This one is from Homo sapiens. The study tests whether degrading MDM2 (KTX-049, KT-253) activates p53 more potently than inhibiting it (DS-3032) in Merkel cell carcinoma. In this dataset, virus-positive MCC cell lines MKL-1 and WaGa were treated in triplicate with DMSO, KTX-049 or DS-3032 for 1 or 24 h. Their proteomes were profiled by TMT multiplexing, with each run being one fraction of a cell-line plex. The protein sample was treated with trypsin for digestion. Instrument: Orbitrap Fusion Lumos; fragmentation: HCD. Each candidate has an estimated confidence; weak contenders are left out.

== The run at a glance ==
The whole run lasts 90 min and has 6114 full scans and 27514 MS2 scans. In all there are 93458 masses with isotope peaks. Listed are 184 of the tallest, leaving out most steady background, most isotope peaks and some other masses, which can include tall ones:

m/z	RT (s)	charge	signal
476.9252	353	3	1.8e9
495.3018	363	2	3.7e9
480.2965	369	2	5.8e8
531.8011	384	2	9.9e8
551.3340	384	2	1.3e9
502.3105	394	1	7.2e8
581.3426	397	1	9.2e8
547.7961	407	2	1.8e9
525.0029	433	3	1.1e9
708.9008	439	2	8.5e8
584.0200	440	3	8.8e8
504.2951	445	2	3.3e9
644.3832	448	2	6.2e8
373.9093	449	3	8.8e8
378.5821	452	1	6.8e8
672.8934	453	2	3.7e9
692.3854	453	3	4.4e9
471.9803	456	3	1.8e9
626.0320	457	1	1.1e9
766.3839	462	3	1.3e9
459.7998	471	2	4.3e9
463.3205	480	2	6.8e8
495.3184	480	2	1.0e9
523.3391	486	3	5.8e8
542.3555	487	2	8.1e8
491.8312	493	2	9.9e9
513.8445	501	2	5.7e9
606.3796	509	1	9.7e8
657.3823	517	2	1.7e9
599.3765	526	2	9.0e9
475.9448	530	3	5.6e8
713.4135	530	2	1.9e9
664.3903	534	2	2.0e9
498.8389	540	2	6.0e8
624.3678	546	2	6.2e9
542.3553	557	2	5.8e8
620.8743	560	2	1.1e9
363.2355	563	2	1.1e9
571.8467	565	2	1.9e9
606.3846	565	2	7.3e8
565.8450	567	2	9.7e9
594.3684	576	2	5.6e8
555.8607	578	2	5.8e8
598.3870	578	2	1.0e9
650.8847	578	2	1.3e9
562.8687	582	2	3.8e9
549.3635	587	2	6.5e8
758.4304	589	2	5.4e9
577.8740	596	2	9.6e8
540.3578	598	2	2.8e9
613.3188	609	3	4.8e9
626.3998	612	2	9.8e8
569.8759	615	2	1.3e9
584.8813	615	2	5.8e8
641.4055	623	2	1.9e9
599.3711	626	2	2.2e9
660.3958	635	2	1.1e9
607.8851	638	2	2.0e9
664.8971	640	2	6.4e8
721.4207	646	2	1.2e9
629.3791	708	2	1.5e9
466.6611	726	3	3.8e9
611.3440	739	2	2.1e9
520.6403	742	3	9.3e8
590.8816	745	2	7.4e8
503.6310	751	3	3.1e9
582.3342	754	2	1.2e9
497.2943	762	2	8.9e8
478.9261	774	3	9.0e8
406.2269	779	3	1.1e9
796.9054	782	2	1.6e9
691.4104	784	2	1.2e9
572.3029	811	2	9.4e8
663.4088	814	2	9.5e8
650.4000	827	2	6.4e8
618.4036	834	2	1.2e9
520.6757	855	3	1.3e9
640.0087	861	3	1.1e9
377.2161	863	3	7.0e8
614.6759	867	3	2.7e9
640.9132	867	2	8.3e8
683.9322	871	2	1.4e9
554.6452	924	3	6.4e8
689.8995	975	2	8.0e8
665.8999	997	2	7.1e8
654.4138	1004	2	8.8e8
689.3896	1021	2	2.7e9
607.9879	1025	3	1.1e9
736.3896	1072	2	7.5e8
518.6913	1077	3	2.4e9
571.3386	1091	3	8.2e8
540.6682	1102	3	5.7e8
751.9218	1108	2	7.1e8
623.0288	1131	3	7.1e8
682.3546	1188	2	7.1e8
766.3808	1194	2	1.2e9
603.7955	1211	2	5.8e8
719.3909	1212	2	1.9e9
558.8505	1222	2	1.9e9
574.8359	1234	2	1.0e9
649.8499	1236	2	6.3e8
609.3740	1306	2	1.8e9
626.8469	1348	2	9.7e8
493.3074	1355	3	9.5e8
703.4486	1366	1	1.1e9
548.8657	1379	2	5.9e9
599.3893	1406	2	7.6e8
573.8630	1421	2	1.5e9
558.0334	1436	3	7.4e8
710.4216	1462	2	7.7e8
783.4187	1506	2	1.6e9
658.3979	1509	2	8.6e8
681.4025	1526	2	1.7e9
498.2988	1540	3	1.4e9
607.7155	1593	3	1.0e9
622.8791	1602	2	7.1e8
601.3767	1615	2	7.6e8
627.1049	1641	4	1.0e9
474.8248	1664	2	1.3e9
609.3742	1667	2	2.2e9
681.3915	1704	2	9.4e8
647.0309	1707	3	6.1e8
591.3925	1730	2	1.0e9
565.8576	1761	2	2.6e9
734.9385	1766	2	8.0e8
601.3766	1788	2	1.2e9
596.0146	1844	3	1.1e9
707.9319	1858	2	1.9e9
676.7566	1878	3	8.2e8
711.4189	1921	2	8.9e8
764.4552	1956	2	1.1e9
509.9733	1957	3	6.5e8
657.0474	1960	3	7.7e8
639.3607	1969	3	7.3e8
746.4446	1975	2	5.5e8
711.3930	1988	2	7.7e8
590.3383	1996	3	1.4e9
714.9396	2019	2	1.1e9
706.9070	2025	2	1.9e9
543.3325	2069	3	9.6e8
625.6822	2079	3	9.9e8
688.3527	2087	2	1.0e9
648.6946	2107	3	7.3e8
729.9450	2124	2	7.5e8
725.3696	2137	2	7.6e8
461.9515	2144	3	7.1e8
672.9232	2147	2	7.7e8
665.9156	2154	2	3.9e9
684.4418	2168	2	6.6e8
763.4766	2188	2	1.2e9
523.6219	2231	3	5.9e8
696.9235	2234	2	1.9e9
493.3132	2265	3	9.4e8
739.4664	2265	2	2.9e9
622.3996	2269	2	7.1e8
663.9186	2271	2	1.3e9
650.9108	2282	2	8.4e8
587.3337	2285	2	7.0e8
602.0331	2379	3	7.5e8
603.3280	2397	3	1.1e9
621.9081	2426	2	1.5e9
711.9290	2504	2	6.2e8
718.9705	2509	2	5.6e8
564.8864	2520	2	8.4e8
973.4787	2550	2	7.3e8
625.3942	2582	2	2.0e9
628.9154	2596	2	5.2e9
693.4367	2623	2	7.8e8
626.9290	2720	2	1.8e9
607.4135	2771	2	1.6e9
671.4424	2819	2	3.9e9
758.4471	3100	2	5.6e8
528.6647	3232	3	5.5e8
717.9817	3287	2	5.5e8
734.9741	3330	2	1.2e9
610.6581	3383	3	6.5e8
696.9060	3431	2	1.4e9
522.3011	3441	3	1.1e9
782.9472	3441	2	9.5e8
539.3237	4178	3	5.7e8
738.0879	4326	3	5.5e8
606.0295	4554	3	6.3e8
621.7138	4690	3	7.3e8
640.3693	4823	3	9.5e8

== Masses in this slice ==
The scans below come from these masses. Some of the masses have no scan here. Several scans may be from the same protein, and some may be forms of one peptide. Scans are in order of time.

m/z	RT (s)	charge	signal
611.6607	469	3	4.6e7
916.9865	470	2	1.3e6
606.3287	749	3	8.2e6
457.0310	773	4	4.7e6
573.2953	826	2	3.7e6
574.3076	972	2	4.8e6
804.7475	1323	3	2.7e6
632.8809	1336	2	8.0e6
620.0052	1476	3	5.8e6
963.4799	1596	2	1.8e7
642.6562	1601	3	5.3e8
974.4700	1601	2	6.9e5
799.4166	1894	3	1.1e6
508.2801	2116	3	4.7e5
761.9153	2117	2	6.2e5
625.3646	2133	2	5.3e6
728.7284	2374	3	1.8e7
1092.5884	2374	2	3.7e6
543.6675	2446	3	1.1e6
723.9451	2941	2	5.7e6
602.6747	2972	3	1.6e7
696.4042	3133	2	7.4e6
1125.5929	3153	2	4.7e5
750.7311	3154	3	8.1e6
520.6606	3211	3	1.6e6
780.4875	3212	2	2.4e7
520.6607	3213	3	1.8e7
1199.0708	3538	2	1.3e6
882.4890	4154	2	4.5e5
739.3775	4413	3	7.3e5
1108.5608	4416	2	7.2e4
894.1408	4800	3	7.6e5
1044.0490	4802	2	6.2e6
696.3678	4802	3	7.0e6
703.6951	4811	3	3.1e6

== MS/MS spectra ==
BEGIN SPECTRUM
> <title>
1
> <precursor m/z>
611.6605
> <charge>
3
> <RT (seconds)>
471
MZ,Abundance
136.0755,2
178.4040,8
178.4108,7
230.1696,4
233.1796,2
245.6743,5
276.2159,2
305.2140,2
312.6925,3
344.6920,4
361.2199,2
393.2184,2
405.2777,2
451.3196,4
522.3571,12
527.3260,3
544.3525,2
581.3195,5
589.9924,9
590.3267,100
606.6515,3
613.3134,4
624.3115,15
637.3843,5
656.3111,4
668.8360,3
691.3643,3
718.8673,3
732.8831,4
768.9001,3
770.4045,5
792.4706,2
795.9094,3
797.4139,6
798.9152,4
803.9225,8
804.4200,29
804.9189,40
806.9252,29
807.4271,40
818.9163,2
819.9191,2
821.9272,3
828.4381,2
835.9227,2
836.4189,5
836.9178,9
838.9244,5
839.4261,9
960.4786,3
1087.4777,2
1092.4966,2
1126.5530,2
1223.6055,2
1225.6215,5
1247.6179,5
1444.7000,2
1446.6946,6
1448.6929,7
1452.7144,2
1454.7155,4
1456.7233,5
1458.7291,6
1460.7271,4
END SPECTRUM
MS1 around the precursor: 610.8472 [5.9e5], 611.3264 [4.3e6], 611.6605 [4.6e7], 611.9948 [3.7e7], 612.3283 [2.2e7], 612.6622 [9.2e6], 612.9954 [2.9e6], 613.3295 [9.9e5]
Assignments: {"451.3196": "y1 +K(+304.21)", "522.3571": "y2 +A", "637.3843": "y3 +D", "797.4139": "y4 +C(+57.02)", "960.4786": "y5 +Y", "1225.6215": "y8 +PPA", "613.3134": "y8²⁺", "691.3643": "y9²⁺ +R", "656.3111": "b8²⁺", "544.3525": "b2-CH4SO", "344.6920": "b3-NH3²⁺", "393.2184": "b4-NH3²⁺", "1247.6179": "b8-CH4SO", "590.3267": "prec-CH4SO³⁺", "136.0755": "immonium Y", "305.2140": "whole tag"}
Best candidate: (+304.21)-M(+15.99)RPPAYC(+57.02)DAK(+304.21)
Estimated probability: 90%

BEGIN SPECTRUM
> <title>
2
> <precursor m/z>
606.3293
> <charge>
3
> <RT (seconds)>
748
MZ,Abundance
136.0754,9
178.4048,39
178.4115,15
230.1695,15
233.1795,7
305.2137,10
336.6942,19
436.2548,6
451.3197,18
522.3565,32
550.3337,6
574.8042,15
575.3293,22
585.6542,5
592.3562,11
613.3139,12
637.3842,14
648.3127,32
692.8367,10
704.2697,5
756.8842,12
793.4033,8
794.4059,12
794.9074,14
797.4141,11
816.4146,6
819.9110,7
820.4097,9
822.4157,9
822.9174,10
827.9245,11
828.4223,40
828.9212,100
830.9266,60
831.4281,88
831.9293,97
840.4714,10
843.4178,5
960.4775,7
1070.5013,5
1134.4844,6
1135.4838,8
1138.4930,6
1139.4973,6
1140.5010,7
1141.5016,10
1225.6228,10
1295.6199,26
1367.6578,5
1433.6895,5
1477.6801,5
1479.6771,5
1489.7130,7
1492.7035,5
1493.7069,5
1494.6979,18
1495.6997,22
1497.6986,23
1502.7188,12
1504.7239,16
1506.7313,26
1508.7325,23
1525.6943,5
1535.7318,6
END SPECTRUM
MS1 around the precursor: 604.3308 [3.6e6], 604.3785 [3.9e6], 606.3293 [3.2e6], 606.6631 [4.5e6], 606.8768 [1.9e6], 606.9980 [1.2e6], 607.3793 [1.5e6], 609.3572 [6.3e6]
Against scan 1, this peptide measures about 15.99 Da lighter. The peaks in common include that scan's y1, y2, y3, y4, y5, y8 and y8²⁺. Moved by the same mass, divided by the ion's charge: that scan's b8²⁺ to 648.3127.
Assignments: {"451.3197": "y1 +K(+304.21)", "522.3565": "y2 +A", "637.3842": "y3 +D", "797.4141": "y4 +C(+57.02)", "960.4775": "y5 +Y", "1225.6228": "y8 +PPA", "613.3139": "y8²⁺", "436.2548": "b1 +(+304.21)-M", "592.3562": "b2 +R", "1295.6199": "b8", "648.3127": "b8²⁺", "575.3293": "b2-NH3", "336.6942": "b3-NH3²⁺", "840.4714": "b5-NH3", "704.2697": "int PPAYC(+57.02)D", "136.0754": "immonium Y", "305.2137": "whole tag"}
Best candidate: (+304.21)-MRPPAYC(+57.02)DAK(+304.21)
Estimated probability: 99%

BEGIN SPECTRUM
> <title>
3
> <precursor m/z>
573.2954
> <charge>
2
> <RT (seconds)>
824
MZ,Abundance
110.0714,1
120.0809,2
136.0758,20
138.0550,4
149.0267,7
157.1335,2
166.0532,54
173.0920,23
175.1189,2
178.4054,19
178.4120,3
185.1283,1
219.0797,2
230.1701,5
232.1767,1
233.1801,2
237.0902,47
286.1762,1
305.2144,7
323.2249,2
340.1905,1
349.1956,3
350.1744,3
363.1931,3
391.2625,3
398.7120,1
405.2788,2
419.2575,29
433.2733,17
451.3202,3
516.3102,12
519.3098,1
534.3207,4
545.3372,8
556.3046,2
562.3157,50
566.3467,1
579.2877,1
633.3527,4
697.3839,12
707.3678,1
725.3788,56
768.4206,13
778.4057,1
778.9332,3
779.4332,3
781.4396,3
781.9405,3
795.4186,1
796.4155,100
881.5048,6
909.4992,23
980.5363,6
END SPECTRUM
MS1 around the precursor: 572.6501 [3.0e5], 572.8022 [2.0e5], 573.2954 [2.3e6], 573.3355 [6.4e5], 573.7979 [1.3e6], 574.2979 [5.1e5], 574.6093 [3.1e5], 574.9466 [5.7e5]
Assignments: {"166.0532": "y1 +M(+15.99)", "237.0902": "y2 +A", "350.1744": "y3 +L", "433.2733": "b1 +(+304.21)-Q", "562.3157": "b2 +E", "725.3788": "b3 +Y", "796.4155": "b4 +A", "909.4992": "b5 +L", "980.5363": "b6 +A", "173.0920": "y2-CH4SO", "219.0797": "y2-H2O", "286.1762": "y3-CH4SO", "707.3678": "b3-H2O", "778.4057": "b4-H2O", "405.2788": "a1", "534.3207": "a2", "697.3839": "a3", "768.4206": "a4", "881.5048": "a5", "157.1335": "int AL-CO", "185.1283": "int AL", "136.0758": "immonium Y", "305.2144": "whole tag"}
Best candidate: (+304.21)-QEYALAM(+15.99)
Estimated probability: 99%

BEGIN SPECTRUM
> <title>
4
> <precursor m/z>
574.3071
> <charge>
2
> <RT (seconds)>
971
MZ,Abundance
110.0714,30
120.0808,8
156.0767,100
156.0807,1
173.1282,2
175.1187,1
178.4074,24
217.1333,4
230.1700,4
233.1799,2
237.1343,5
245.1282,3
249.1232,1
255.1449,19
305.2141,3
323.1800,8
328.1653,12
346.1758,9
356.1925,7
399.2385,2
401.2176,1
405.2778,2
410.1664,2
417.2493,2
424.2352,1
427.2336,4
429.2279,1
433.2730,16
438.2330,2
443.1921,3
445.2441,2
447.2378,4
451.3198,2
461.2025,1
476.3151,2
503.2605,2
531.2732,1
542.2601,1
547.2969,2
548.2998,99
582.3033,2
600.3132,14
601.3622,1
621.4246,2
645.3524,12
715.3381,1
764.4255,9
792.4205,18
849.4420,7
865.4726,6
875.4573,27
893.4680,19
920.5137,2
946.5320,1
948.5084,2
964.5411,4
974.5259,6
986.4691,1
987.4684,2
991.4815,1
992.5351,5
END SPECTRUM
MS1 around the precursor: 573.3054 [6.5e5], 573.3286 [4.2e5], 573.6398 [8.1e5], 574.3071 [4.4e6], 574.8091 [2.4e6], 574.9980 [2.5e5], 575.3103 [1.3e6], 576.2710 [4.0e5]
Assignments: {"156.0767": "y1 +H", "255.1449": "y2 +V", "356.1925": "y3 +T", "503.2605": "y4 +F", "600.3132": "y5 +P", "715.3381": "y6 +D", "433.2730": "b1 +(+304.21)-Q", "548.2998": "b2 +D", "645.3524": "b3 +P", "792.4205": "b4 +F", "893.4680": "b5 +T", "992.5351": "b6 +V", "237.1343": "y2-H2O", "582.3033": "y5-H2O", "531.2732": "b2-NH3", "875.4573": "b5-H2O", "974.5259": "b6-H2O", "405.2778": "a1", "764.4255": "a4", "865.4726": "a5", "964.5411": "a6", "217.1333": "int PF-CO", "245.1282": "int PF", "249.1232": "int FT", "328.1653": "int PFT-H2O", "346.1758": "int PFT", "445.2441": "int PFTV", "461.2025": "int DPFT", "110.0714": "immonium H", "120.0808": "immonium F", "305.2141": "whole tag"}
Best candidate: (+304.21)-QDPFTVH
Estimated probability: 99%

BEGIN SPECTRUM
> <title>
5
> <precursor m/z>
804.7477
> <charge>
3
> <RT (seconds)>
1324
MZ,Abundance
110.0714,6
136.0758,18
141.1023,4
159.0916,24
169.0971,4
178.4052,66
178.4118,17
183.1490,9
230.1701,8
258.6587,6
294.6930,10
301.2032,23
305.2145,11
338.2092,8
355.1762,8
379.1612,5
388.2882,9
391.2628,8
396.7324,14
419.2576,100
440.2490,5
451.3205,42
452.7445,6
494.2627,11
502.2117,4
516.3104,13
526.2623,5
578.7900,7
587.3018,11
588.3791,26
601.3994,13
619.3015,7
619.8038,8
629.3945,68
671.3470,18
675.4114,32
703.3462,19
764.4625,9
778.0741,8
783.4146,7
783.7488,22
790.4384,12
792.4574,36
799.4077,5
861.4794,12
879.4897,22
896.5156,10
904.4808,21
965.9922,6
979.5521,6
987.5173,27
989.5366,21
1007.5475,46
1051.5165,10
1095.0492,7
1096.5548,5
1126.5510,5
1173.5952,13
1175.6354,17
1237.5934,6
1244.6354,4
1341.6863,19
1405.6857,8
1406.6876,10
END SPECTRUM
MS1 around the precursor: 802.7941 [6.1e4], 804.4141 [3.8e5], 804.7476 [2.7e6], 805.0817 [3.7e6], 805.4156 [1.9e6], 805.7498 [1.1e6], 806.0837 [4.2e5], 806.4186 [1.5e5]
Assignments: {"451.3205": "y1 +K(+304.21)", "588.3791": "y2 +H", "294.6930": "y2²⁺", "675.4114": "y3 +S", "338.2092": "y3²⁺", "790.4384": "y4 +D", "904.4808": "y5 +N", "452.7445": "y5²⁺", "1051.5165": "y6 +M(+15.99)", "526.2623": "y6²⁺", "1237.5934": "y7 +W", "619.3015": "y7²⁺", "1405.6857": "y9 +PA", "703.3462": "y9²⁺", "419.2576": "b1 +(+304.21)-N", "516.3104": "b2 +P", "629.3945": "b3 +I", "792.4574": "b4 +Y", "879.4897": "b5 +S", "1007.5475": "b6 +Q", "1175.6354": "b8 +PA", "987.5173": "y6-CH4SO", "494.2627": "y6-CH4SO²⁺", "1173.5952": "y7-CH4SO", "587.3018": "y7-CH4SO²⁺", "1244.6354": "y8-CH4SO", "1341.6863": "y9-CH4SO", "671.3470": "y9-CH4SO²⁺", "861.4794": "b5-H2O", "989.5366": "b6-H2O", "391.2628": "a1", "601.3994": "a3", "764.4625": "a4", "979.5521": "a6", "783.4146": "prec-CH4SO³⁺", "141.1023": "int PA-CO", "169.0971": "int PA", "355.1762": "int PAW", "379.1612": "int YSQ", "502.2117": "int PAWM(+15.99)", "110.0714": "immonium H", "136.0758": "immonium Y", "159.0916": "immonium W", "305.2145": "whole tag", "619.8038": "y7²⁺ iso1", "1406.6876": "y9 iso1"}
Best candidate: (+304.21)-NPIYSQPAWM(+15.99)NDSHK(+304.21)
Estimated probability: 99%

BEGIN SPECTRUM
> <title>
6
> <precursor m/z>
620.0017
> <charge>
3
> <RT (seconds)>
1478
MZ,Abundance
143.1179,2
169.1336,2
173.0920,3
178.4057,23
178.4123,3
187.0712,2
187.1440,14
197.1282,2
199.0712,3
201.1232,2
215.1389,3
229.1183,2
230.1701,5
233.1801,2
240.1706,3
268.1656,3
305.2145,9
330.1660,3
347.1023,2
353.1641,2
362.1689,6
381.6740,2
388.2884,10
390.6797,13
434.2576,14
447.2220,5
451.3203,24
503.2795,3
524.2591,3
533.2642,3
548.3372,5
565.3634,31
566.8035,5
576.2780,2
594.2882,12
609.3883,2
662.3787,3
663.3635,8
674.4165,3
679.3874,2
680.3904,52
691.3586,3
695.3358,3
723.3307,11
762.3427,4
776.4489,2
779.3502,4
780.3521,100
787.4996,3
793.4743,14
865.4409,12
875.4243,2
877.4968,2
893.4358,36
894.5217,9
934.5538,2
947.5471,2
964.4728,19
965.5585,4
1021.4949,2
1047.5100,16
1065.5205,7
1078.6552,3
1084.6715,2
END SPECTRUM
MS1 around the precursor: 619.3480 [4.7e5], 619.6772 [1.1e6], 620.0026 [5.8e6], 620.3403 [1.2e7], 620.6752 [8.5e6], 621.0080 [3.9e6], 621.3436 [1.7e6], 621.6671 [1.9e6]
Assignments: {"451.3203": "y1 +K(+304.21)", "565.3634": "y2 +N", "680.3904": "y3 +D", "793.4743": "y4 +L", "894.5217": "y5 +T", "965.5585": "y6 +A", "434.2576": "b1 +(+304.21)-E", "594.2882": "b2 +C(+57.02)", "723.3307": "b3 +E", "780.3521": "b4 +G", "893.4358": "b5 +L", "964.4728": "b6 +A", "1065.5205": "b7 +T", "548.3372": "y2-NH3", "662.3787": "y3-H2O", "663.3635": "y3-NH3", "776.4489": "y4-NH3", "877.4968": "y5-NH3", "947.5471": "y6-H2O", "576.2780": "b2-H2O", "762.3427": "b4-H2O", "875.4243": "b5-H2O", "1047.5100": "b7-H2O", "695.3358": "a3", "865.4409": "a5", "173.0920": "int AT", "187.0712": "int EG", "187.1440": "int TL-CO", "197.1282": "int TL-H2O", "201.1232": "int LD-CO", "215.1389": "int TL", "229.1183": "int LD", "330.1660": "int TLD", "347.1023": "int C(+57.02)EG", "305.2145": "whole tag"}
Best candidate: (+304.21)-EC(+57.02)EGLATLDNK(+304.21)
Estimated probability: 99%

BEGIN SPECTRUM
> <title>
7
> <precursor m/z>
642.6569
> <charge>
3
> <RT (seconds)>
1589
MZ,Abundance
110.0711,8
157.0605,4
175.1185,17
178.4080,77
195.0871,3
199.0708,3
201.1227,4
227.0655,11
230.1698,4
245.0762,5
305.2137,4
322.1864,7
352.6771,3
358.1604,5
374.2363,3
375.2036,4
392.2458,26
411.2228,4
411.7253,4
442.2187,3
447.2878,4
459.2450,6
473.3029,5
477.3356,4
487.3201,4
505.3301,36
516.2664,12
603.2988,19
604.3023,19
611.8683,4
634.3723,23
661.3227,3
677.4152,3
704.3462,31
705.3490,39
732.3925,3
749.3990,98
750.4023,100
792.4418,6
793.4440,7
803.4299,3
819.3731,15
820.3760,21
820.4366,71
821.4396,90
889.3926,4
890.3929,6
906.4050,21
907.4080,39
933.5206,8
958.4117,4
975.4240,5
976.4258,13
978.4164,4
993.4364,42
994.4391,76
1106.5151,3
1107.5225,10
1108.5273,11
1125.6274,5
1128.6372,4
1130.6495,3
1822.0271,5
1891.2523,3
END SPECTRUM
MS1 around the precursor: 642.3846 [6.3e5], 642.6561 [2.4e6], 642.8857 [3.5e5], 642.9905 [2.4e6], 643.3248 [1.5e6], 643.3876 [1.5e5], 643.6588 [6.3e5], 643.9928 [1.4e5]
Assignments: {"175.1185": "y1 +R", "322.1864": "y2 +F", "459.2450": "y3 +H", "516.2664": "y4 +G", "603.2988": "y5 +S", "704.3462": "y6 +T", "352.6771": "y6²⁺", "819.3731": "y7 +D", "906.4050": "y8 +S", "993.4364": "y9 +S", "1106.5151": "y10 +L", "392.2458": "b1 +(+304.21)-S", "505.3301": "b2 +L", "634.3723": "b3 +E", "749.3990": "b4 +D", "820.4366": "b5 +A", "933.5206": "b6 +L", "442.2187": "y3-NH3", "975.4240": "y9-H2O", "487.3201": "b2-H2O", "477.3356": "a2", "792.4418": "a5", "195.0871": "int GH", "201.1227": "int LS", "227.0655": "int ED-H2O", "245.0762": "int ED", "358.1604": "int LED", "110.0711": "immonium H", "305.2137": "whole tag"}
Best candidate: (+304.21)-SLEDALSSDTSGHFR
Estimated probability: 99%

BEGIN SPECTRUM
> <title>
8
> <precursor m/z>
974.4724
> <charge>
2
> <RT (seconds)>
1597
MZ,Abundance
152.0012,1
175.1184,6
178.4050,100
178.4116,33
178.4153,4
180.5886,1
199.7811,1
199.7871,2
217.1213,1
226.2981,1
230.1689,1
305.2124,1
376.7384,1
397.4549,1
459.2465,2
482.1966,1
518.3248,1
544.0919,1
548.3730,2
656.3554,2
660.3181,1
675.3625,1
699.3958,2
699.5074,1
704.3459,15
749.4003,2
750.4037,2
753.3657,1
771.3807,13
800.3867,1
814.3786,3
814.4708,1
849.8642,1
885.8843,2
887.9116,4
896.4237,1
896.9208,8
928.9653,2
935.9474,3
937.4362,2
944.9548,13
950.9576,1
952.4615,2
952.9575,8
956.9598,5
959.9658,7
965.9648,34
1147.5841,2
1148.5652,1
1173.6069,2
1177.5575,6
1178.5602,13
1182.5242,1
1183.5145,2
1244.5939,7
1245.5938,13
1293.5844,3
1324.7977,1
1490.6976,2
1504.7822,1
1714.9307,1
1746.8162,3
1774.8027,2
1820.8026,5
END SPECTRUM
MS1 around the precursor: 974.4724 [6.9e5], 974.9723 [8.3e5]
Assignments: {"175.1184": "y1 +R", "459.2465": "y3 +HF", "704.3459": "y6 +TSG", "1177.5575": "y11", "656.3554": "b3 +(+304.21)-SLE(+21.98)", "771.3807": "b4 +D", "1244.5939": "b9", "753.3657": "b4-H2O", "965.9648": "prec-NH3²⁺", "305.2124": "whole tag"}
Best candidate: (+304.21)-SLEDALSSDTSGHFR with a sodium ion in place of a proton (+21.982 Da); the site is not settled
Estimated probability: 40%
Next best: something else [60%]

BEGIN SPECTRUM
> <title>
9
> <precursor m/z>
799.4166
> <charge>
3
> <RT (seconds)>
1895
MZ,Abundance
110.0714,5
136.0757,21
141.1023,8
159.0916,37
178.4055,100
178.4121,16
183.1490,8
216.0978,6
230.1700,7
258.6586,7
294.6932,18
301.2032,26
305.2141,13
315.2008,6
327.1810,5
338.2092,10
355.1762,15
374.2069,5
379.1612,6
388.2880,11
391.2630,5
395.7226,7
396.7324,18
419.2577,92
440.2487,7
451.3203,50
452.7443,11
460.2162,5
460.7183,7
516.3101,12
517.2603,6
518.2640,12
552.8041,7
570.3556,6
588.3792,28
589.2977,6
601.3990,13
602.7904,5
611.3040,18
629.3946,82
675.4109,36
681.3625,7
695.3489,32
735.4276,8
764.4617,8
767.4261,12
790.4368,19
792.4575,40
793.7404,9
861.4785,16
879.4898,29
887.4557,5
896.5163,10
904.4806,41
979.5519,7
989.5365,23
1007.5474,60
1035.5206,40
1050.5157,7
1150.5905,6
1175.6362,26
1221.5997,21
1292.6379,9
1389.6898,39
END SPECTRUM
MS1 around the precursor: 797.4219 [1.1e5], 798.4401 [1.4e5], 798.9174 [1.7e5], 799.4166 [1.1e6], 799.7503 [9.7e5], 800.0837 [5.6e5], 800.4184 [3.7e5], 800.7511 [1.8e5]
Compared with scan 5, this peptide measures about 15.99 Da lighter. Recurring here: that scan's y1, y2, y2²⁺, y3, y3²⁺, y4, y5 and y5²⁺. Moved by the same mass, divided by the ion's charge: that scan's y6 to 1035.5206, y6²⁺ to 518.2640, y7 to 1221.5997, y7²⁺ to 611.3040, y9 to 1389.6898.
Assignments: {"451.3203": "y1 +K(+304.21)", "588.3792": "y2 +H", "294.6932": "y2²⁺", "675.4109": "y3 +S", "338.2092": "y3²⁺", "790.4368": "y4 +D", "395.7226": "y4²⁺", "904.4806": "y5 +N", "452.7443": "y5²⁺", "1035.5206": "y6 +M", "518.2640": "y6²⁺", "1221.5997": "y7 +W", "611.3040": "y7²⁺", "1292.6379": "y8 +A", "1389.6898": "y9 +P", "695.3489": "y9²⁺", "419.2577": "b1 +(+304.21)-N", "516.3101": "b2 +P", "629.3946": "b3 +I", "792.4575": "b4 +Y", "879.4898": "b5 +S", "1007.5474": "b6 +Q", "1175.6362": "b8 +PA", "887.4557": "y5-NH3", "602.7904": "y7-NH3²⁺", "861.4785": "b5-H2O", "989.5365": "b6-H2O", "391.2630": "a1", "601.3990": "a3", "764.4617": "a4", "979.5519": "a6", "793.7404": "prec-NH3³⁺", "216.0978": "int SQ", "355.1762": "int PAW", "374.2069": "int PIY", "379.1612": "int YSQ", "589.2977": "int PIYSQ", "110.0714": "immonium H", "136.0757": "immonium Y", "159.0916": "immonium W", "305.2141": "whole tag"}
Best candidate: (+304.21)-NPIYSQPAWMNDSHK(+304.21)
Estimated probability: 99%

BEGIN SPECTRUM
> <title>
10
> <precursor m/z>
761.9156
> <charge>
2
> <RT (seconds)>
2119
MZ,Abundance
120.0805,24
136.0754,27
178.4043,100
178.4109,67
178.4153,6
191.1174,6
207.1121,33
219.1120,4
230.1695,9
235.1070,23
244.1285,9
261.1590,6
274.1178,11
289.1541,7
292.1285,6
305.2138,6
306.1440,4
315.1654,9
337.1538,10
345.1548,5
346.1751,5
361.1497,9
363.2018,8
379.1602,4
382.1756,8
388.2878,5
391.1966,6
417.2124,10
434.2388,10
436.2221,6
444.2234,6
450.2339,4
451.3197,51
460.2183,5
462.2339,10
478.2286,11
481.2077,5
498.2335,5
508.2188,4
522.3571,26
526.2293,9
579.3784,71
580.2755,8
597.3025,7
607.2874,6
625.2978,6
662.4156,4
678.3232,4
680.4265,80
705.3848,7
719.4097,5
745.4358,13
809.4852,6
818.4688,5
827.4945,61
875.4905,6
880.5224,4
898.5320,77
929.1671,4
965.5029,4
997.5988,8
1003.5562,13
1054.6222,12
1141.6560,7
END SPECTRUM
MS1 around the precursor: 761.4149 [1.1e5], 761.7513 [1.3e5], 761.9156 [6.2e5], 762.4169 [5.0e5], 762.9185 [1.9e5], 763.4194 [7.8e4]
Assignments: {"451.3197": "y1 +K(+304.21)", "522.3571": "y2 +A", "579.3784": "y3 +G", "680.4265": "y4 +T", "827.4945": "y5 +F", "898.5320": "y6 +A", "997.5988": "y7 +V", "1054.6222": "y8 +G", "1141.6560": "y9 +S", "235.1070": "b2 +YA", "382.1756": "b3 +F", "526.2293": "b5 +SG", "625.2978": "b6 +V", "662.4156": "y4-H2O", "809.4852": "y5-H2O", "880.5224": "y6-H2O", "508.2188": "b5-H2O", "607.2874": "b6-H2O", "678.3232": "b7-H2O", "207.1121": "a2", "498.2335": "a5", "597.3025": "a6", "191.1174": "int AF-CO", "219.1120": "int AF", "244.1285": "int SGV", "274.1178": "int FSG-H2O", "292.1285": "int FSG", "306.1440": "int AFS", "315.1654": "int SGVA", "391.1966": "int FSGV", "120.0805": "immonium F", "136.0754": "immonium Y", "305.2138": "whole tag"}
Best candidate: YAFSGVAFTGAK(+304.21)
Estimated probability: 99%

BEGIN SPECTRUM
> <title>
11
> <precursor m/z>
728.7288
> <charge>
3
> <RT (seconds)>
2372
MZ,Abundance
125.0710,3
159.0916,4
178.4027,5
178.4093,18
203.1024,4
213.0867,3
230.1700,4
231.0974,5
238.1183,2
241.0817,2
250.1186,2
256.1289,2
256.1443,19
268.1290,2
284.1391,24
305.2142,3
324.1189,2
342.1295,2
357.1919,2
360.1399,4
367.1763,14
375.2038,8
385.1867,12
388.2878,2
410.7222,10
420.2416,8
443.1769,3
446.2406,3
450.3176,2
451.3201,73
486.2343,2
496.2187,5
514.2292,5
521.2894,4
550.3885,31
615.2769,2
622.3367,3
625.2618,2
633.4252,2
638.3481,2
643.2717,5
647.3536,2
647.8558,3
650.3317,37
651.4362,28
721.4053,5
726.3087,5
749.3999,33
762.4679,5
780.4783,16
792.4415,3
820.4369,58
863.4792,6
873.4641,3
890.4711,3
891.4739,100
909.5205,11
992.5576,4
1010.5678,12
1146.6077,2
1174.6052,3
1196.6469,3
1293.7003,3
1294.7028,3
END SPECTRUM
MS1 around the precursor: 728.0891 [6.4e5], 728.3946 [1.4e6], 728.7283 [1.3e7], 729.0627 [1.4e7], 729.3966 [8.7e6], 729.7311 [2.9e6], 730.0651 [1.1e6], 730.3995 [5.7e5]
Assignments: {"451.3201": "y1 +K(+304.21)", "550.3885": "y2 +V", "651.4362": "y3 +T", "780.4783": "y4 +E", "909.5205": "y5 +E", "1010.5678": "y6 +T", "1196.6469": "y7 +W", "1293.7003": "y8 +P", "647.3536": "y8²⁺", "420.2416": "b1 +(+304.21)-D", "521.2894": "b2 +T", "650.3317": "b3 +E", "749.3999": "b4 +V", "820.4369": "b5 +A", "891.4739": "b6 +A", "1174.6052": "b8 +PW", "633.4252": "y3-H2O", "762.4679": "y4-H2O", "992.5576": "y6-H2O", "638.3481": "y8-H2O²⁺", "873.4641": "b6-H2O", "622.3367": "a3", "721.4053": "a4", "792.4415": "a5", "863.4792": "a6", "1146.6077": "a8", "203.1024": "int TE-CO", "213.0867": "int TE-H2O", "231.0974": "int TE", "256.1443": "int PW-CO", "284.1391": "int PW", "342.1295": "int TEE-H2O", "360.1399": "int TEE", "367.1763": "int PWT-H2O", "385.1867": "int PWT", "514.2292": "int PWTE", "643.2717": "int PWTEE", "159.0916": "immonium W", "305.2142": "whole tag", "647.8558": "y8²⁺ iso1", "1294.7028": "y8 iso1"}
Best candidate: (+304.21)-DTEVAAPWTEETVK(+304.21)
Estimated probability: 99%

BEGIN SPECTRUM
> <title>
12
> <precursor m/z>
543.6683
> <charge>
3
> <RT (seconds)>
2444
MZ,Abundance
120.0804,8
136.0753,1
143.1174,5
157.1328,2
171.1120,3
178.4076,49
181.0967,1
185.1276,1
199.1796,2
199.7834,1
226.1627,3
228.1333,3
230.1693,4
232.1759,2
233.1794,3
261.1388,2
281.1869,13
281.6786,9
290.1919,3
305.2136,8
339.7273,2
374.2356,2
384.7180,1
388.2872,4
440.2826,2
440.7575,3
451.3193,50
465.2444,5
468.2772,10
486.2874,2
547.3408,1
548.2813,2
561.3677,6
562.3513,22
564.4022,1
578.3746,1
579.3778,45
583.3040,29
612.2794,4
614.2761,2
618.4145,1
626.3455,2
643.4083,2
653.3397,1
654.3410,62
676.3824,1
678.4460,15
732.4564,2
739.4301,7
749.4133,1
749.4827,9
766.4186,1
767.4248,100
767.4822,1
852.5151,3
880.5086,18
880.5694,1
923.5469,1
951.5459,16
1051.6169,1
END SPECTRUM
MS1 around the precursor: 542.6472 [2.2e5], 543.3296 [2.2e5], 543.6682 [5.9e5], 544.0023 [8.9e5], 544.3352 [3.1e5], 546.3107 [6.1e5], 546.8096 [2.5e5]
Assignments: {"451.3193": "y1 +K(+304.21)", "226.1627": "y1²⁺", "579.3778": "y2 +Q", "290.1919": "y2²⁺", "678.4460": "y3 +V", "339.7273": "y3²⁺", "749.4827": "y4 +A", "468.2772": "b1 +(+304.21)-Y", "583.3040": "b2 +N(+0.98)", "654.3410": "b3 +A", "767.4248": "b4 +L", "880.5086": "b5 +L", "951.5459": "b6 +A", "561.3677": "y2-H2O", "562.3513": "y2-NH3", "281.6786": "y2-NH3²⁺", "732.4564": "y4-NH3", "749.4133": "b4-H2O", "440.2826": "a1", "626.3455": "a3", "739.4301": "a4", "852.5151": "a5", "923.5469": "a6", "143.1174": "int AV-CO", "157.1328": "int AL-CO", "171.1120": "int AV", "185.1276": "int AL", "228.1333": "int VQ", "136.0753": "immonium Y", "305.2136": "whole tag"}
Best candidate: (+304.21)-YN(+0.98)ALLAVQK(+304.21)
Estimated probability: 99%

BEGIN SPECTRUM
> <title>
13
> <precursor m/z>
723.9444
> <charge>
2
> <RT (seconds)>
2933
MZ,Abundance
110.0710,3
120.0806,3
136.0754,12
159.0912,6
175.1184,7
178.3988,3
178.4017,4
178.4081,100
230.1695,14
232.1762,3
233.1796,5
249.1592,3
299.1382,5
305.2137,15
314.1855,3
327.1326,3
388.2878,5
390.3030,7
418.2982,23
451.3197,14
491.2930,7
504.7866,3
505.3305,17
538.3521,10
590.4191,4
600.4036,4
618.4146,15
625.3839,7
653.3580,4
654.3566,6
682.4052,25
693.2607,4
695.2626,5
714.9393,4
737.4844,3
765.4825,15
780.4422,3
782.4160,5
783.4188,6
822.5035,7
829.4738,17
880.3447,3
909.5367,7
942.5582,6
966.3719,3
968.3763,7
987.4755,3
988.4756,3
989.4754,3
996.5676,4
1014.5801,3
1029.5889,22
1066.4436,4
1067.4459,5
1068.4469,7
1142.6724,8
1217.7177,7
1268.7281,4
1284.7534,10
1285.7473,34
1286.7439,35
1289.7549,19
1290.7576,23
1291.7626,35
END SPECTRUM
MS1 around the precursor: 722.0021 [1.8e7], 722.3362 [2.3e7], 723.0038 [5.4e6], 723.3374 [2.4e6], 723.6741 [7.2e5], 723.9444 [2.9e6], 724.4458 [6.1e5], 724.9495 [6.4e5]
Assignments: {"451.3197": "y1 +K(+304.21)", "538.3521": "y2 +S", "625.3839": "y3 +S", "682.4052": "y4 +G", "829.4738": "y5 +F", "942.5582": "y6 +L", "1029.5889": "y7 +S", "418.2982": "b1 +(+304.21)-L", "505.3305": "b2 +S", "618.4146": "b3 +L", "765.4825": "b4 +F", "822.5035": "b5 +G", "909.5367": "b6 +S", "996.5676": "b7 +S", "600.4036": "b3-H2O", "390.3030": "a1", "590.4191": "a3", "737.4844": "a4", "714.9393": "prec-H2O²⁺", "120.0806": "immonium F", "305.2137": "whole tag"}
Best candidate: (+304.21)-LSLFGSSK(+304.21)
Estimated probability: 99%

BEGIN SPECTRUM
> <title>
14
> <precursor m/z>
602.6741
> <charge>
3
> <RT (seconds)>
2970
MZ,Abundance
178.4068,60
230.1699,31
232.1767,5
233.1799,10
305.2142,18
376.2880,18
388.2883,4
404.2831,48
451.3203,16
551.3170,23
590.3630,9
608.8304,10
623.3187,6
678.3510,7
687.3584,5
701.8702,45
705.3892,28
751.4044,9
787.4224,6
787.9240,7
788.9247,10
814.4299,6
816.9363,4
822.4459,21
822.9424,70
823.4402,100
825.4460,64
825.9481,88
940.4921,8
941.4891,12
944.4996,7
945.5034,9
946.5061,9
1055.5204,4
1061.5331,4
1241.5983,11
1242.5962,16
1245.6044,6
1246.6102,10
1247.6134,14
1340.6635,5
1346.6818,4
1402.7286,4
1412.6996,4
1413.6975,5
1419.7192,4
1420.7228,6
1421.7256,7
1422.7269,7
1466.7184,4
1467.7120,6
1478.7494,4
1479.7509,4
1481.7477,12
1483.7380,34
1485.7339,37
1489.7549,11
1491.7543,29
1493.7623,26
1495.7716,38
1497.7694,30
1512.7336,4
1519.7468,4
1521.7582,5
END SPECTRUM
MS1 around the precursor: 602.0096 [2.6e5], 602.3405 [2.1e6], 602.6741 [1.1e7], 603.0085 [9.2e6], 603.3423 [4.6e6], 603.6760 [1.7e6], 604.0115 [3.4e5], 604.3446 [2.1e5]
Assignments: {"451.3203": "y1 +K(+304.21)", "551.3170": "y7²⁺", "608.8304": "y8²⁺ +D", "1402.7286": "y9 +W", "701.8702": "y9²⁺", "404.2831": "b1 +(+304.21)-V", "590.3630": "b2 +W", "705.3892": "b3 +D", "376.2880": "a1", "305.2142": "whole tag"}
Best candidate: (+304.21)-VWDIVGTELK(+304.21) with a potassium ion in place of a proton (+37.956 Da); the site is not settled
Estimated probability: 90%

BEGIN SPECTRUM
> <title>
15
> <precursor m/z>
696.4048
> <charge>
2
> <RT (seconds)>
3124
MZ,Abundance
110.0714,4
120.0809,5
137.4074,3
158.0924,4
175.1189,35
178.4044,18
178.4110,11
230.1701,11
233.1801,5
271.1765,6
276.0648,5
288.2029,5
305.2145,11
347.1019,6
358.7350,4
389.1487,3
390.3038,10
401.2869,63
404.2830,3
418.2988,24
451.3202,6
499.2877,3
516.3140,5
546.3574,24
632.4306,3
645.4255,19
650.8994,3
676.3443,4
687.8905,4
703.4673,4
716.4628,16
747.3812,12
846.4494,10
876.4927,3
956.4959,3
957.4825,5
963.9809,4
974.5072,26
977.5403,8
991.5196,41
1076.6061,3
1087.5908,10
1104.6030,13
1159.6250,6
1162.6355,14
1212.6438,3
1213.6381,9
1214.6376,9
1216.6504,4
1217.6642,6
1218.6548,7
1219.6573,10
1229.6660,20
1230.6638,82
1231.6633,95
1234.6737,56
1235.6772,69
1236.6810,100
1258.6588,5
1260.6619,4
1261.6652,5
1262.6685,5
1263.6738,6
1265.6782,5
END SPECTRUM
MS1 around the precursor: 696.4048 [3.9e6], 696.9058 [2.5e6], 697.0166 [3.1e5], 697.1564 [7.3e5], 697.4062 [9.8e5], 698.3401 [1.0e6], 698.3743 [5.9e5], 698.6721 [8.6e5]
Assignments: {"175.1189": "y1 +R", "288.2029": "y2 +L", "401.2869": "y3 +L", "516.3140": "y4 +D", "676.3443": "y5 +C(+57.02)", "747.3812": "y6 +A", "846.4494": "y7 +V", "974.5072": "y8 +Q", "418.2988": "b1 +(+304.21)-L", "546.3574": "b2 +Q", "645.4255": "b3 +V", "716.4628": "b4 +A", "876.4927": "b5 +C(+57.02)", "991.5196": "b6 +D", "1104.6030": "b7 +L", "158.0924": "y1-NH3", "271.1765": "y2-NH3", "499.2877": "y4-NH3", "956.4959": "y8-H2O", "957.4825": "y8-NH3", "390.3038": "a1", "1076.6061": "a7", "687.8905": "prec-NH3²⁺", "347.1019": "int AC(+57.02)D", "389.1487": "int C(+57.02)DL", "305.2145": "whole tag"}
Best candidate: (+304.21)-LQVAC(+57.02)DLLR
Estimated probability: 99%

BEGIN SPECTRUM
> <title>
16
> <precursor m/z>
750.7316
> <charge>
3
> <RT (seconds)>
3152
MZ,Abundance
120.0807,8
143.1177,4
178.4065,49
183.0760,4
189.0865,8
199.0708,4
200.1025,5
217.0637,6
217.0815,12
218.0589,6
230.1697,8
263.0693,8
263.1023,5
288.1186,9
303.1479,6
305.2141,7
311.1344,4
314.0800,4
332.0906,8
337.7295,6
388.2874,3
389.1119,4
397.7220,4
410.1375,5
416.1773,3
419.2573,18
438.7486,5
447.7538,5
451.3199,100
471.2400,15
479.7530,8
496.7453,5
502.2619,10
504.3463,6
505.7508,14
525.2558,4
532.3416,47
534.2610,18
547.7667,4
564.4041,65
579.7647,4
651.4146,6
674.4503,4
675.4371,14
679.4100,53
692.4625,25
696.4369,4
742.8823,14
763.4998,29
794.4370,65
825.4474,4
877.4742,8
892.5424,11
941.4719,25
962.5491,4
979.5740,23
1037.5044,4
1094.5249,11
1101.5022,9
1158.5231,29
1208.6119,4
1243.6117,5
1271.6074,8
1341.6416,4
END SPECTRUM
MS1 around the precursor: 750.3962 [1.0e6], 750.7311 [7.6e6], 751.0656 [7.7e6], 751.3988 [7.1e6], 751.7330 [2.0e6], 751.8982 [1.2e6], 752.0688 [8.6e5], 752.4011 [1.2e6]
Assignments: {"451.3199": "y1 +K(+304.21)", "564.4041": "y2 +L", "692.4625": "y3 +Q", "763.4998": "y4 +A", "892.5424": "y5 +E", "979.5740": "y6 +S", "419.2573": "b1 +(+304.21)-N", "532.3416": "b2 +L", "679.4100": "b3 +F", "794.4370": "b4 +D", "941.4719": "b5 +M(+15.99)", "1101.5022": "b6 +C(+57.02)", "1158.5231": "b7 +G", "1271.6074": "b8 +I", "674.4503": "y3-H2O", "675.4371": "y3-NH3", "962.5491": "y6-NH3", "877.4742": "b5-CH4SO", "1037.5044": "b6-CH4SO", "1094.5249": "b7-CH4SO", "504.3463": "a2", "651.4146": "a3", "1243.6117": "a8", "189.0865": "int SE-CO", "199.0708": "int SE-H2O", "200.1025": "int AQ", "217.0815": "int SE", "218.0589": "int C(+57.02)G", "263.0693": "int DM(+15.99)", "263.1023": "int FD", "288.1186": "int SEA", "410.1375": "int FDM(+15.99)", "416.1773": "int SEAQ", "120.0807": "immonium F", "305.2141": "whole tag"}
Best candidate: (+304.21)-NLFDM(+15.99)C(+57.02)GISEAQLK(+304.21)
Estimated probability: 99%

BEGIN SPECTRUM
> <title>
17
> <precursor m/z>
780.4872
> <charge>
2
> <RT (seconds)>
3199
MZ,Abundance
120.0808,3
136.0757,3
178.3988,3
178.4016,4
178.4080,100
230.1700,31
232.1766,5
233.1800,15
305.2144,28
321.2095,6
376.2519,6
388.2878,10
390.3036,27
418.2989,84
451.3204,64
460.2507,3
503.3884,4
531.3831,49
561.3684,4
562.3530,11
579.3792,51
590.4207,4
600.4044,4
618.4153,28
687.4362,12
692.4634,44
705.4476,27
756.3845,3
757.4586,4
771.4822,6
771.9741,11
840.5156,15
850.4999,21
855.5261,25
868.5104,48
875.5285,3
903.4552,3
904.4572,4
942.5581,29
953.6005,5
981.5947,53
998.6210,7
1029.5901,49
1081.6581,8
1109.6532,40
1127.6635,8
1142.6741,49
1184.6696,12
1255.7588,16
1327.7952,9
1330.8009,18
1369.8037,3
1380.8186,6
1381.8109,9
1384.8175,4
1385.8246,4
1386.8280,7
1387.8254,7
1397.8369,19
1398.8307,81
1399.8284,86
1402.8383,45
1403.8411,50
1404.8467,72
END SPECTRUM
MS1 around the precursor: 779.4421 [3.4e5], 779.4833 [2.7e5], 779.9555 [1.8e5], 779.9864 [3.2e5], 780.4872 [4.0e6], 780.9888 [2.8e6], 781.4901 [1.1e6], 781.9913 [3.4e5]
Assignments: {"451.3204": "y1 +K(+304.21)", "579.3792": "y2 +Q", "692.4634": "y3 +L", "855.5261": "y4 +Y", "942.5581": "y5 +S", "1029.5901": "y6 +S", "1142.6741": "y7 +L", "418.2989": "b1 +(+304.21)-L", "531.3831": "b2 +L", "618.4153": "b3 +S", "705.4476": "b4 +S", "868.5104": "b5 +Y", "981.5947": "b6 +L", "1109.6532": "b7 +Q", "561.3684": "y2-H2O", "562.3530": "y2-NH3", "600.4044": "b3-H2O", "687.4362": "b4-H2O", "850.4999": "b5-H2O", "390.3036": "a1", "503.3884": "a2", "590.4207": "a3", "840.5156": "a5", "953.6005": "a6", "1081.6581": "a7", "771.4822": "prec-H2O²⁺", "771.9741": "prec-NH3²⁺", "136.0757": "immonium Y", "305.2144": "whole tag"}
Best candidate: (+304.21)-LLSSYLQK(+304.21)
Estimated probability: 99%

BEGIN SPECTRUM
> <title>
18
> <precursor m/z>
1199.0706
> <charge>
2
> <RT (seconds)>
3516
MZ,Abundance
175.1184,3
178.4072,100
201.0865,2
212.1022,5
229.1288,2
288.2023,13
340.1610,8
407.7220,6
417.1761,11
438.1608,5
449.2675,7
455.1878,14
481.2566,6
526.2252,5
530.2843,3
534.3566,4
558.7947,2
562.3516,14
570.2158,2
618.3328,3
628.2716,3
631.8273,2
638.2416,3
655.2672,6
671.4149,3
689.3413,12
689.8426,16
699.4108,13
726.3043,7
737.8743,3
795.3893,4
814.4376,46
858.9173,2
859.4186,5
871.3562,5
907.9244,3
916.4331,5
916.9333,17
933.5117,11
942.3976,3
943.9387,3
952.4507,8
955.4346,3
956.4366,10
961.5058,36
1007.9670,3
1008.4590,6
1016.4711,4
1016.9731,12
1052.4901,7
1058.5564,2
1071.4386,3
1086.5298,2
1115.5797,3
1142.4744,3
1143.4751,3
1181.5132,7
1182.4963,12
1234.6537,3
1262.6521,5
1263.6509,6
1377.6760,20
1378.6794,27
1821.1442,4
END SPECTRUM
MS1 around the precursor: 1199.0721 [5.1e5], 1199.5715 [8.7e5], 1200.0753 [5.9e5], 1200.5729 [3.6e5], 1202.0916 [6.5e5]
Assignments: {"449.2675": "b2 +(+304.21)-GS", "562.3516": "b3 +I", "699.4108": "b4 +H", "814.4376": "b5 +D", "961.5058": "b6 +F", "1058.5564": "b7 +P", "1115.5797": "b8 +G", "1262.6521": "b9 +F", "631.8273": "b9²⁺", "1377.6760": "b10 +D", "689.3413": "b10²⁺", "737.8743": "b11²⁺ +P", "858.9173": "b13²⁺ +NQ", "916.4331": "b14²⁺ +D", "1016.4711": "b16²⁺ +AE", "907.9244": "b14-NH3²⁺", "1007.9670": "b16-NH3²⁺", "534.3566": "a3", "671.4149": "a4", "933.5117": "a6", "1234.6537": "a9", "340.1610": "int PNQ", "417.1761": "int DFPG", "455.1878": "int DPNQ", "526.2252": "int PNQDA", "628.2716": "int PGFDPN", "655.2672": "int PNQDAE", "689.8426": "b10²⁺ iso1", "859.4186": "b13²⁺ iso1", "1263.6509": "b9 iso1", "1378.6794": "b10 iso1"}
Best candidate: (+304.21)-GSIHDFPGFDPNQDAEALY
Estimated probability: 99%

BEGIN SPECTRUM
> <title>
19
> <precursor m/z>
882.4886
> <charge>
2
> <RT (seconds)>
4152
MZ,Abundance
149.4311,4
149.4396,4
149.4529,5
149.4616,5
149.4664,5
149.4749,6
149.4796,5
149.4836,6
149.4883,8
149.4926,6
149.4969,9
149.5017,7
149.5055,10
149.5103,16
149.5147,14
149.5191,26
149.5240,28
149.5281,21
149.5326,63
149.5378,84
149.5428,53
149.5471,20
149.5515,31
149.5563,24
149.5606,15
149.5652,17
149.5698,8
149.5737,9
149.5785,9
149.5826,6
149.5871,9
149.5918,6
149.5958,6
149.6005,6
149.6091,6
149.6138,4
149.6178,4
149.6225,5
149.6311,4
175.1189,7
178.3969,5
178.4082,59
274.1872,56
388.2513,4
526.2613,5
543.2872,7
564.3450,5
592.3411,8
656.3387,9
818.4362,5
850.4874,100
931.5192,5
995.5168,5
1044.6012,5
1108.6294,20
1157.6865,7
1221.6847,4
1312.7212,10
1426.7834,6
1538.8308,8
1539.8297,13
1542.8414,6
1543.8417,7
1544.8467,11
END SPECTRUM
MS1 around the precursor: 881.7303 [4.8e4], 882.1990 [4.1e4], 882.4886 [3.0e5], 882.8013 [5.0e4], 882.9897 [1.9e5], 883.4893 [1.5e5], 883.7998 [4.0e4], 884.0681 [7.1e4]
Assignments: {"175.1189": "y1 +R", "274.1872": "y2 +V", "543.2872": "y5 +PGD", "1108.6294": "y10", "1312.7212": "y12 +GF", "656.3387": "b3 +(+304.21)-M(+15.99)GF", "995.5168": "b6 +PEI", "1221.6847": "b8 +IL", "526.2613": "y5-NH3", "592.3411": "b3-CH4SO", "818.4362": "b5-CH4SO", "931.5192": "b6-CH4SO", "1044.6012": "b7-CH4SO", "1157.6865": "b8-CH4SO", "1426.7834": "b11-CH4SO", "850.4874": "prec-CH4SO²⁺"}
Best candidate: (+304.21)-M(+15.99)GFPEIILPGDVR
Estimated probability: 90%

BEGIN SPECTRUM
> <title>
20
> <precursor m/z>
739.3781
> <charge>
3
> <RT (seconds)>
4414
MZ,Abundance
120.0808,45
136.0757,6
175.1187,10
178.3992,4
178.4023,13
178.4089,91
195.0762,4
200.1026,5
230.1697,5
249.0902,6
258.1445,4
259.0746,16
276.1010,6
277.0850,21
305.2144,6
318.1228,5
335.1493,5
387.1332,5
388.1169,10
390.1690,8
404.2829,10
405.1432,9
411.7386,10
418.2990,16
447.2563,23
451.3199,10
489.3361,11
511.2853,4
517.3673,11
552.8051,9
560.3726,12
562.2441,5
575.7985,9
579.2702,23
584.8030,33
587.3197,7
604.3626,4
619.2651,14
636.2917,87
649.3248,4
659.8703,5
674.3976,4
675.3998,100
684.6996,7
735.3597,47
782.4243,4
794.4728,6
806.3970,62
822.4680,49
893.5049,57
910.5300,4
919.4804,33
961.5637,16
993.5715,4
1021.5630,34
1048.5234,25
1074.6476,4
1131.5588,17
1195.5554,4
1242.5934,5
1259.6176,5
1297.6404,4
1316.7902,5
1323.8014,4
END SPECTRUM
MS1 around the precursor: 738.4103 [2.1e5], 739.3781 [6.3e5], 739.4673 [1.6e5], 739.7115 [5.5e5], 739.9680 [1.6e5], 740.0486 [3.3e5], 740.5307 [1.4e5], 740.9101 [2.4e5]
Assignments: {"175.1187": "y1 +R", "335.1493": "y2 +C(+57.02)", "579.2702": "y4 +PF", "636.2917": "y5 +G", "735.3597": "y6 +V", "806.3970": "y7 +A", "919.4804": "y8 +L", "1048.5234": "y9 +E", "1195.5554": "y10 +M(+15.99)", "418.2990": "b1 +(+304.21)-L", "489.3361": "b2 +A", "560.3726": "b3 +A", "675.3998": "b4 +D", "822.4680": "b5 +F", "893.5049": "b6 +A", "1021.5630": "b7 +Q", "1297.6404": "b9 +M(+15.99)E", "318.1228": "y2-NH3", "562.2441": "y4-NH3", "619.2651": "y5-NH3", "1131.5588": "y10-CH4SO", "1259.6176": "y11-CH4SO", "794.4728": "a5", "993.5715": "a7", "200.1026": "int AQ", "249.0902": "int M(+15.99)E-CO", "259.0746": "int M(+15.99)E-H2O", "276.1010": "int QM(+15.99)", "277.0850": "int M(+15.99)E", "387.1332": "int QM(+15.99)E-H2O", "390.1690": "int M(+15.99)EL", "405.1432": "int QM(+15.99)E", "120.0808": "immonium F", "305.2144": "whole tag"}
Best candidate: (+304.21)-LAADFAQM(+15.99)ELAVGPFC(+57.02)R
Estimated probability: 99%

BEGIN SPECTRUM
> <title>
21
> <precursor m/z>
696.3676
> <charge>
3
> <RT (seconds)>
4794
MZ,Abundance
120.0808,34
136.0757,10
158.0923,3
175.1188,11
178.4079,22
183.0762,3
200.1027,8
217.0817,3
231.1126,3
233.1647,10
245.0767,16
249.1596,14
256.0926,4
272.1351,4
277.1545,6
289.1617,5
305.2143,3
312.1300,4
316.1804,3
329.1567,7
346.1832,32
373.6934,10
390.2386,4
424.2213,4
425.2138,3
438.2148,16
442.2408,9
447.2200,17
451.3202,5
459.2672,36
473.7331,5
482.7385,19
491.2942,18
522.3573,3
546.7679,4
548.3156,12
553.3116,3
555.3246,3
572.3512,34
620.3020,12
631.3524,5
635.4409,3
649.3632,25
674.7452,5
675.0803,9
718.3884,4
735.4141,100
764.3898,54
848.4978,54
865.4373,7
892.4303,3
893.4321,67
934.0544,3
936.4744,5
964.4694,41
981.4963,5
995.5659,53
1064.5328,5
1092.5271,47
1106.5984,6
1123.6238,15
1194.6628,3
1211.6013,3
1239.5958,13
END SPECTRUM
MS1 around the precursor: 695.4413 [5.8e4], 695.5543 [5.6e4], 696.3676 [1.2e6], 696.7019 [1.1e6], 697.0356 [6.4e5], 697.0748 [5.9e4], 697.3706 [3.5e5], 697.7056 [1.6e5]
Assignments: {"175.1188": "y1 +R", "289.1617": "y2 +N", "346.1832": "y3 +G", "459.2672": "y4 +L", "572.3512": "y5 +I", "735.4141": "y6 +Y", "848.4978": "y7 +I", "995.5659": "y8 +F", "1123.6238": "y9 +Q", "1194.6628": "y10 +A", "491.2942": "b1 +(+304.21)-W", "548.3156": "b2 +G", "649.3632": "b3 +T", "764.3898": "b4 +D", "893.4321": "b5 +E", "964.4694": "b6 +A", "1092.5271": "b7 +Q", "1239.5958": "b8 +F", "158.0923": "y1-NH3", "272.1351": "y2-NH3", "329.1567": "y3-NH3", "442.2408": "y4-NH3", "555.3246": "y5-NH3", "718.3884": "y6-NH3", "1106.5984": "y9-NH3", "631.3524": "b3-H2O", "865.4373": "a5", "936.4744": "a6", "1064.5328": "a7", "1211.6013": "a8", "200.1027": "int AQ", "217.0817": "int TD", "245.0767": "int DE", "249.1596": "int IY-CO", "277.1545": "int IY", "390.2386": "int IYI", "424.2213": "int FIY", "120.0808": "immonium F", "136.0757": "immonium Y", "305.2143": "whole tag"}
Best candidate: (+304.21)-WGTDEAQFIYILGNR
Estimated probability: 99%

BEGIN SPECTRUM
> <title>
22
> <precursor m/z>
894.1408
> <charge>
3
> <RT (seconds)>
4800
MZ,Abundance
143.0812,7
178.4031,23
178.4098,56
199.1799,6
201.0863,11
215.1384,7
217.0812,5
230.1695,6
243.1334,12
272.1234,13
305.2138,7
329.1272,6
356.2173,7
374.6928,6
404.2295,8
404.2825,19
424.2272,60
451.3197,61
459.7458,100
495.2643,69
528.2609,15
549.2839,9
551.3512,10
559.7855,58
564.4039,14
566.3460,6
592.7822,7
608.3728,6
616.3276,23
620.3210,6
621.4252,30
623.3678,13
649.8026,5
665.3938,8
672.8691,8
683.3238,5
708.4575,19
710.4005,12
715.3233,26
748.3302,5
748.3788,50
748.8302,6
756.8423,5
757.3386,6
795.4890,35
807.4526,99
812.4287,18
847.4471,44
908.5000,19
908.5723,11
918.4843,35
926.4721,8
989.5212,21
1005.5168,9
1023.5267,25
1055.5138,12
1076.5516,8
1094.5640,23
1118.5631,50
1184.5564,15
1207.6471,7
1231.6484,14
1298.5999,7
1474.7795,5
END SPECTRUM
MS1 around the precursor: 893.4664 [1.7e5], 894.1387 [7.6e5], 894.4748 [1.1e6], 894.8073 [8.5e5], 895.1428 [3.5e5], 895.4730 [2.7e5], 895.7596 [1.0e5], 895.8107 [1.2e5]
Assignments: {"451.3197": "y1 +K(+304.21)", "566.3460": "y2 +D", "623.3678": "y3 +G", "710.4005": "y4 +S", "807.4526": "y5 +P", "404.2295": "y5²⁺", "908.5000": "y6 +T", "1023.5267": "y7 +D", "1094.5640": "y8 +A", "1207.6471": "y9 +I", "549.2839": "b2 +(+304.21)-ED", "620.3210": "b3 +A", "748.3788": "b4 +Q", "847.4471": "b5 +V", "918.4843": "b6 +A", "989.5212": "b7 +A", "1118.5631": "b8 +E", "1231.6484": "b9 +I", "1005.5168": "y7-H2O", "1076.5516": "y8-H2O", "272.1234": "int AAE", "356.2173": "int EIL", "305.2138": "whole tag"}
Best candidate: (+304.21)-EDAQVAAEILEIADTPSGDK(+304.21)
Estimated probability: 99%

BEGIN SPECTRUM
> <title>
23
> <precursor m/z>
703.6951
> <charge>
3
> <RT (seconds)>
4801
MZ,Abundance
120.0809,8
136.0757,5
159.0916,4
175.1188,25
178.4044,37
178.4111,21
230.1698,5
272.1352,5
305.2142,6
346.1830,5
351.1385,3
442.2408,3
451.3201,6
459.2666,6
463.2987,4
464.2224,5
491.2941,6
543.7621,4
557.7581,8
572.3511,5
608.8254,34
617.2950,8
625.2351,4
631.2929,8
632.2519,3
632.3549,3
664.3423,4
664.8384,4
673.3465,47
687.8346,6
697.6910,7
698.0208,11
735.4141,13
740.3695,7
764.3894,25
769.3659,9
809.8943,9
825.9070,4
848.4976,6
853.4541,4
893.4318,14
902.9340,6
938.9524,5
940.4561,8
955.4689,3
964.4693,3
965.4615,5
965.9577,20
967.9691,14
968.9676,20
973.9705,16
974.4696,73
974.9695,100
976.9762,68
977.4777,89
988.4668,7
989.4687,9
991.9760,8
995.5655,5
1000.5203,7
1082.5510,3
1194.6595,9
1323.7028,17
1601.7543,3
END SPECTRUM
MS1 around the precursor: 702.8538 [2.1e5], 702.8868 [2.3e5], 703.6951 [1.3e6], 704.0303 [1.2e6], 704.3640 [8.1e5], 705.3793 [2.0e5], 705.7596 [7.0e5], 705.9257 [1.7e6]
Assignments: none made
Best candidate: no reliable match

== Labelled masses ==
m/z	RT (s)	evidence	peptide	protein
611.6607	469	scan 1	(+304.21)-M(+15.99)RPPAYC(+57.02)DAK(+304.21)	ANXA6
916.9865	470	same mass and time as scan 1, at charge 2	(+304.21)-M(+15.99)RPPAYC(+57.02)DAK(+304.21)	ANXA6
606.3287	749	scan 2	(+304.21)-MRPPAYC(+57.02)DAK(+304.21)	ANXA6
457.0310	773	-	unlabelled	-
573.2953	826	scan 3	(+304.21)-QEYALAM(+15.99)	ATP6V1H
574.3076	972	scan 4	(+304.21)-QDPFTVH	ATP6V1H
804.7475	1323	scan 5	(+304.21)-NPIYSQPAWM(+15.99)NDSHK(+304.21)	TUT7
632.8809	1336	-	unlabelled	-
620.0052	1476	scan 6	(+304.21)-EC(+57.02)EGLATLDNK(+304.21)	TUT7
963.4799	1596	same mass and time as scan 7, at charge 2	(+304.21)-SLEDALSSDTSGHFR	ANXA6
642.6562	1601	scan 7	(+304.21)-SLEDALSSDTSGHFR	ANXA6
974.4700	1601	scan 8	(+304.21)-SLEDALSSDTSGHFR and a sodium ion in place of a proton (+21.982 Da), position not fixed by the fragments (only a guess)	ANXA6, if the peptide is right
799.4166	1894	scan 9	(+304.21)-NPIYSQPAWMNDSHK(+304.21)	TUT7
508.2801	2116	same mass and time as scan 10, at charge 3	YAFSGVAFTGAK(+304.21)	DTYMK
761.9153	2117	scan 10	YAFSGVAFTGAK(+304.21)	DTYMK
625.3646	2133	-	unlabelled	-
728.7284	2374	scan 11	(+304.21)-DTEVAAPWTEETVK(+304.21)	SYMPK
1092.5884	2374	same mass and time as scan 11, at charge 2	(+304.21)-DTEVAAPWTEETVK(+304.21)	SYMPK
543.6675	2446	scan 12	(+304.21)-YN(+0.98)ALLAVQK(+304.21)	ATP6V1H
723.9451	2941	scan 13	(+304.21)-LSLFGSSK(+304.21)	TUT7
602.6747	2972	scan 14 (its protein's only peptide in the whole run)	(+304.21)-VWDIVGTELK(+304.21) plus a potassium ion in place of a proton (+37.956 Da), site not determined	TRAF7 (rests on one peptide)
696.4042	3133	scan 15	(+304.21)-LQVAC(+57.02)DLLR	COG5
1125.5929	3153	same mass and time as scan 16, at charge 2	(+304.21)-NLFDM(+15.99)C(+57.02)GISEAQLK(+304.21)	WASL
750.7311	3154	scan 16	(+304.21)-NLFDM(+15.99)C(+57.02)GISEAQLK(+304.21)	WASL
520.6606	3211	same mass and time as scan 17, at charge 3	(+304.21)-LLSSYLQK(+304.21)	DTYMK
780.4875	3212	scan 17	(+304.21)-LLSSYLQK(+304.21)	DTYMK
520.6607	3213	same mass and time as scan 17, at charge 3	(+304.21)-LLSSYLQK(+304.21)	DTYMK
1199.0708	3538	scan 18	(+304.21)-GSIHDFPGFDPNQDAEALY	ANXA6
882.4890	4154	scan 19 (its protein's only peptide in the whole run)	(+304.21)-M(+15.99)GFPEIILPGDVR	DOCK5 (rests on one peptide)
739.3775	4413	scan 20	(+304.21)-LAADFAQM(+15.99)ELAVGPFC(+57.02)R	COG5
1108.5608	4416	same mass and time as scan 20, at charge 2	(+304.21)-LAADFAQM(+15.99)ELAVGPFC(+57.02)R	COG5
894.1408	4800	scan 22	(+304.21)-EDAQVAAEILEIADTPSGDK(+304.21)	ANXA6
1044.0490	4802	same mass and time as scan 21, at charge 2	(+304.21)-WGTDEAQFIYILGNR	ANXA6
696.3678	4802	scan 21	(+304.21)-WGTDEAQFIYILGNR	ANXA6
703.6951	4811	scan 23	unlabelled	-

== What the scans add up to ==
- Scans 1, 2, 7, 18, 21 and 22: 5 peptides of Annexin A6 (ANXA6, P08133). These scans cover residues 12-30, 90-99, 192-206, 484-498 and 521-540 of its 673 residues. Scan 8 may belong here too.
- Scans 3, 4 and 12: 3 peptides of V-type proton ATPase subunit H (ATP6V1H, Q9UI12). These scans cover residues 133-139, 303-309 and 450-458 of its 483 residues.
- Scans 5, 6, 9 and 13: 3 peptides of Terminal uridylyltransferase 7 (TUT7, Q5VYS8). These scans cover residues 81-95, 799-809 and 1042-1049 of its 1495 residues.
- Scans 10 and 17: 2 peptides of Thymidylate kinase (DTYMK, P23919). These scans cover residues 52-59 and 98-109 of its 212 residues.
- Scans 15 and 20: 2 peptides of Conserved oligomeric Golgi complex subunit 5 (COG5, Q9UP83). These scans cover residues 169-177 and 722-738 of its 860 residues.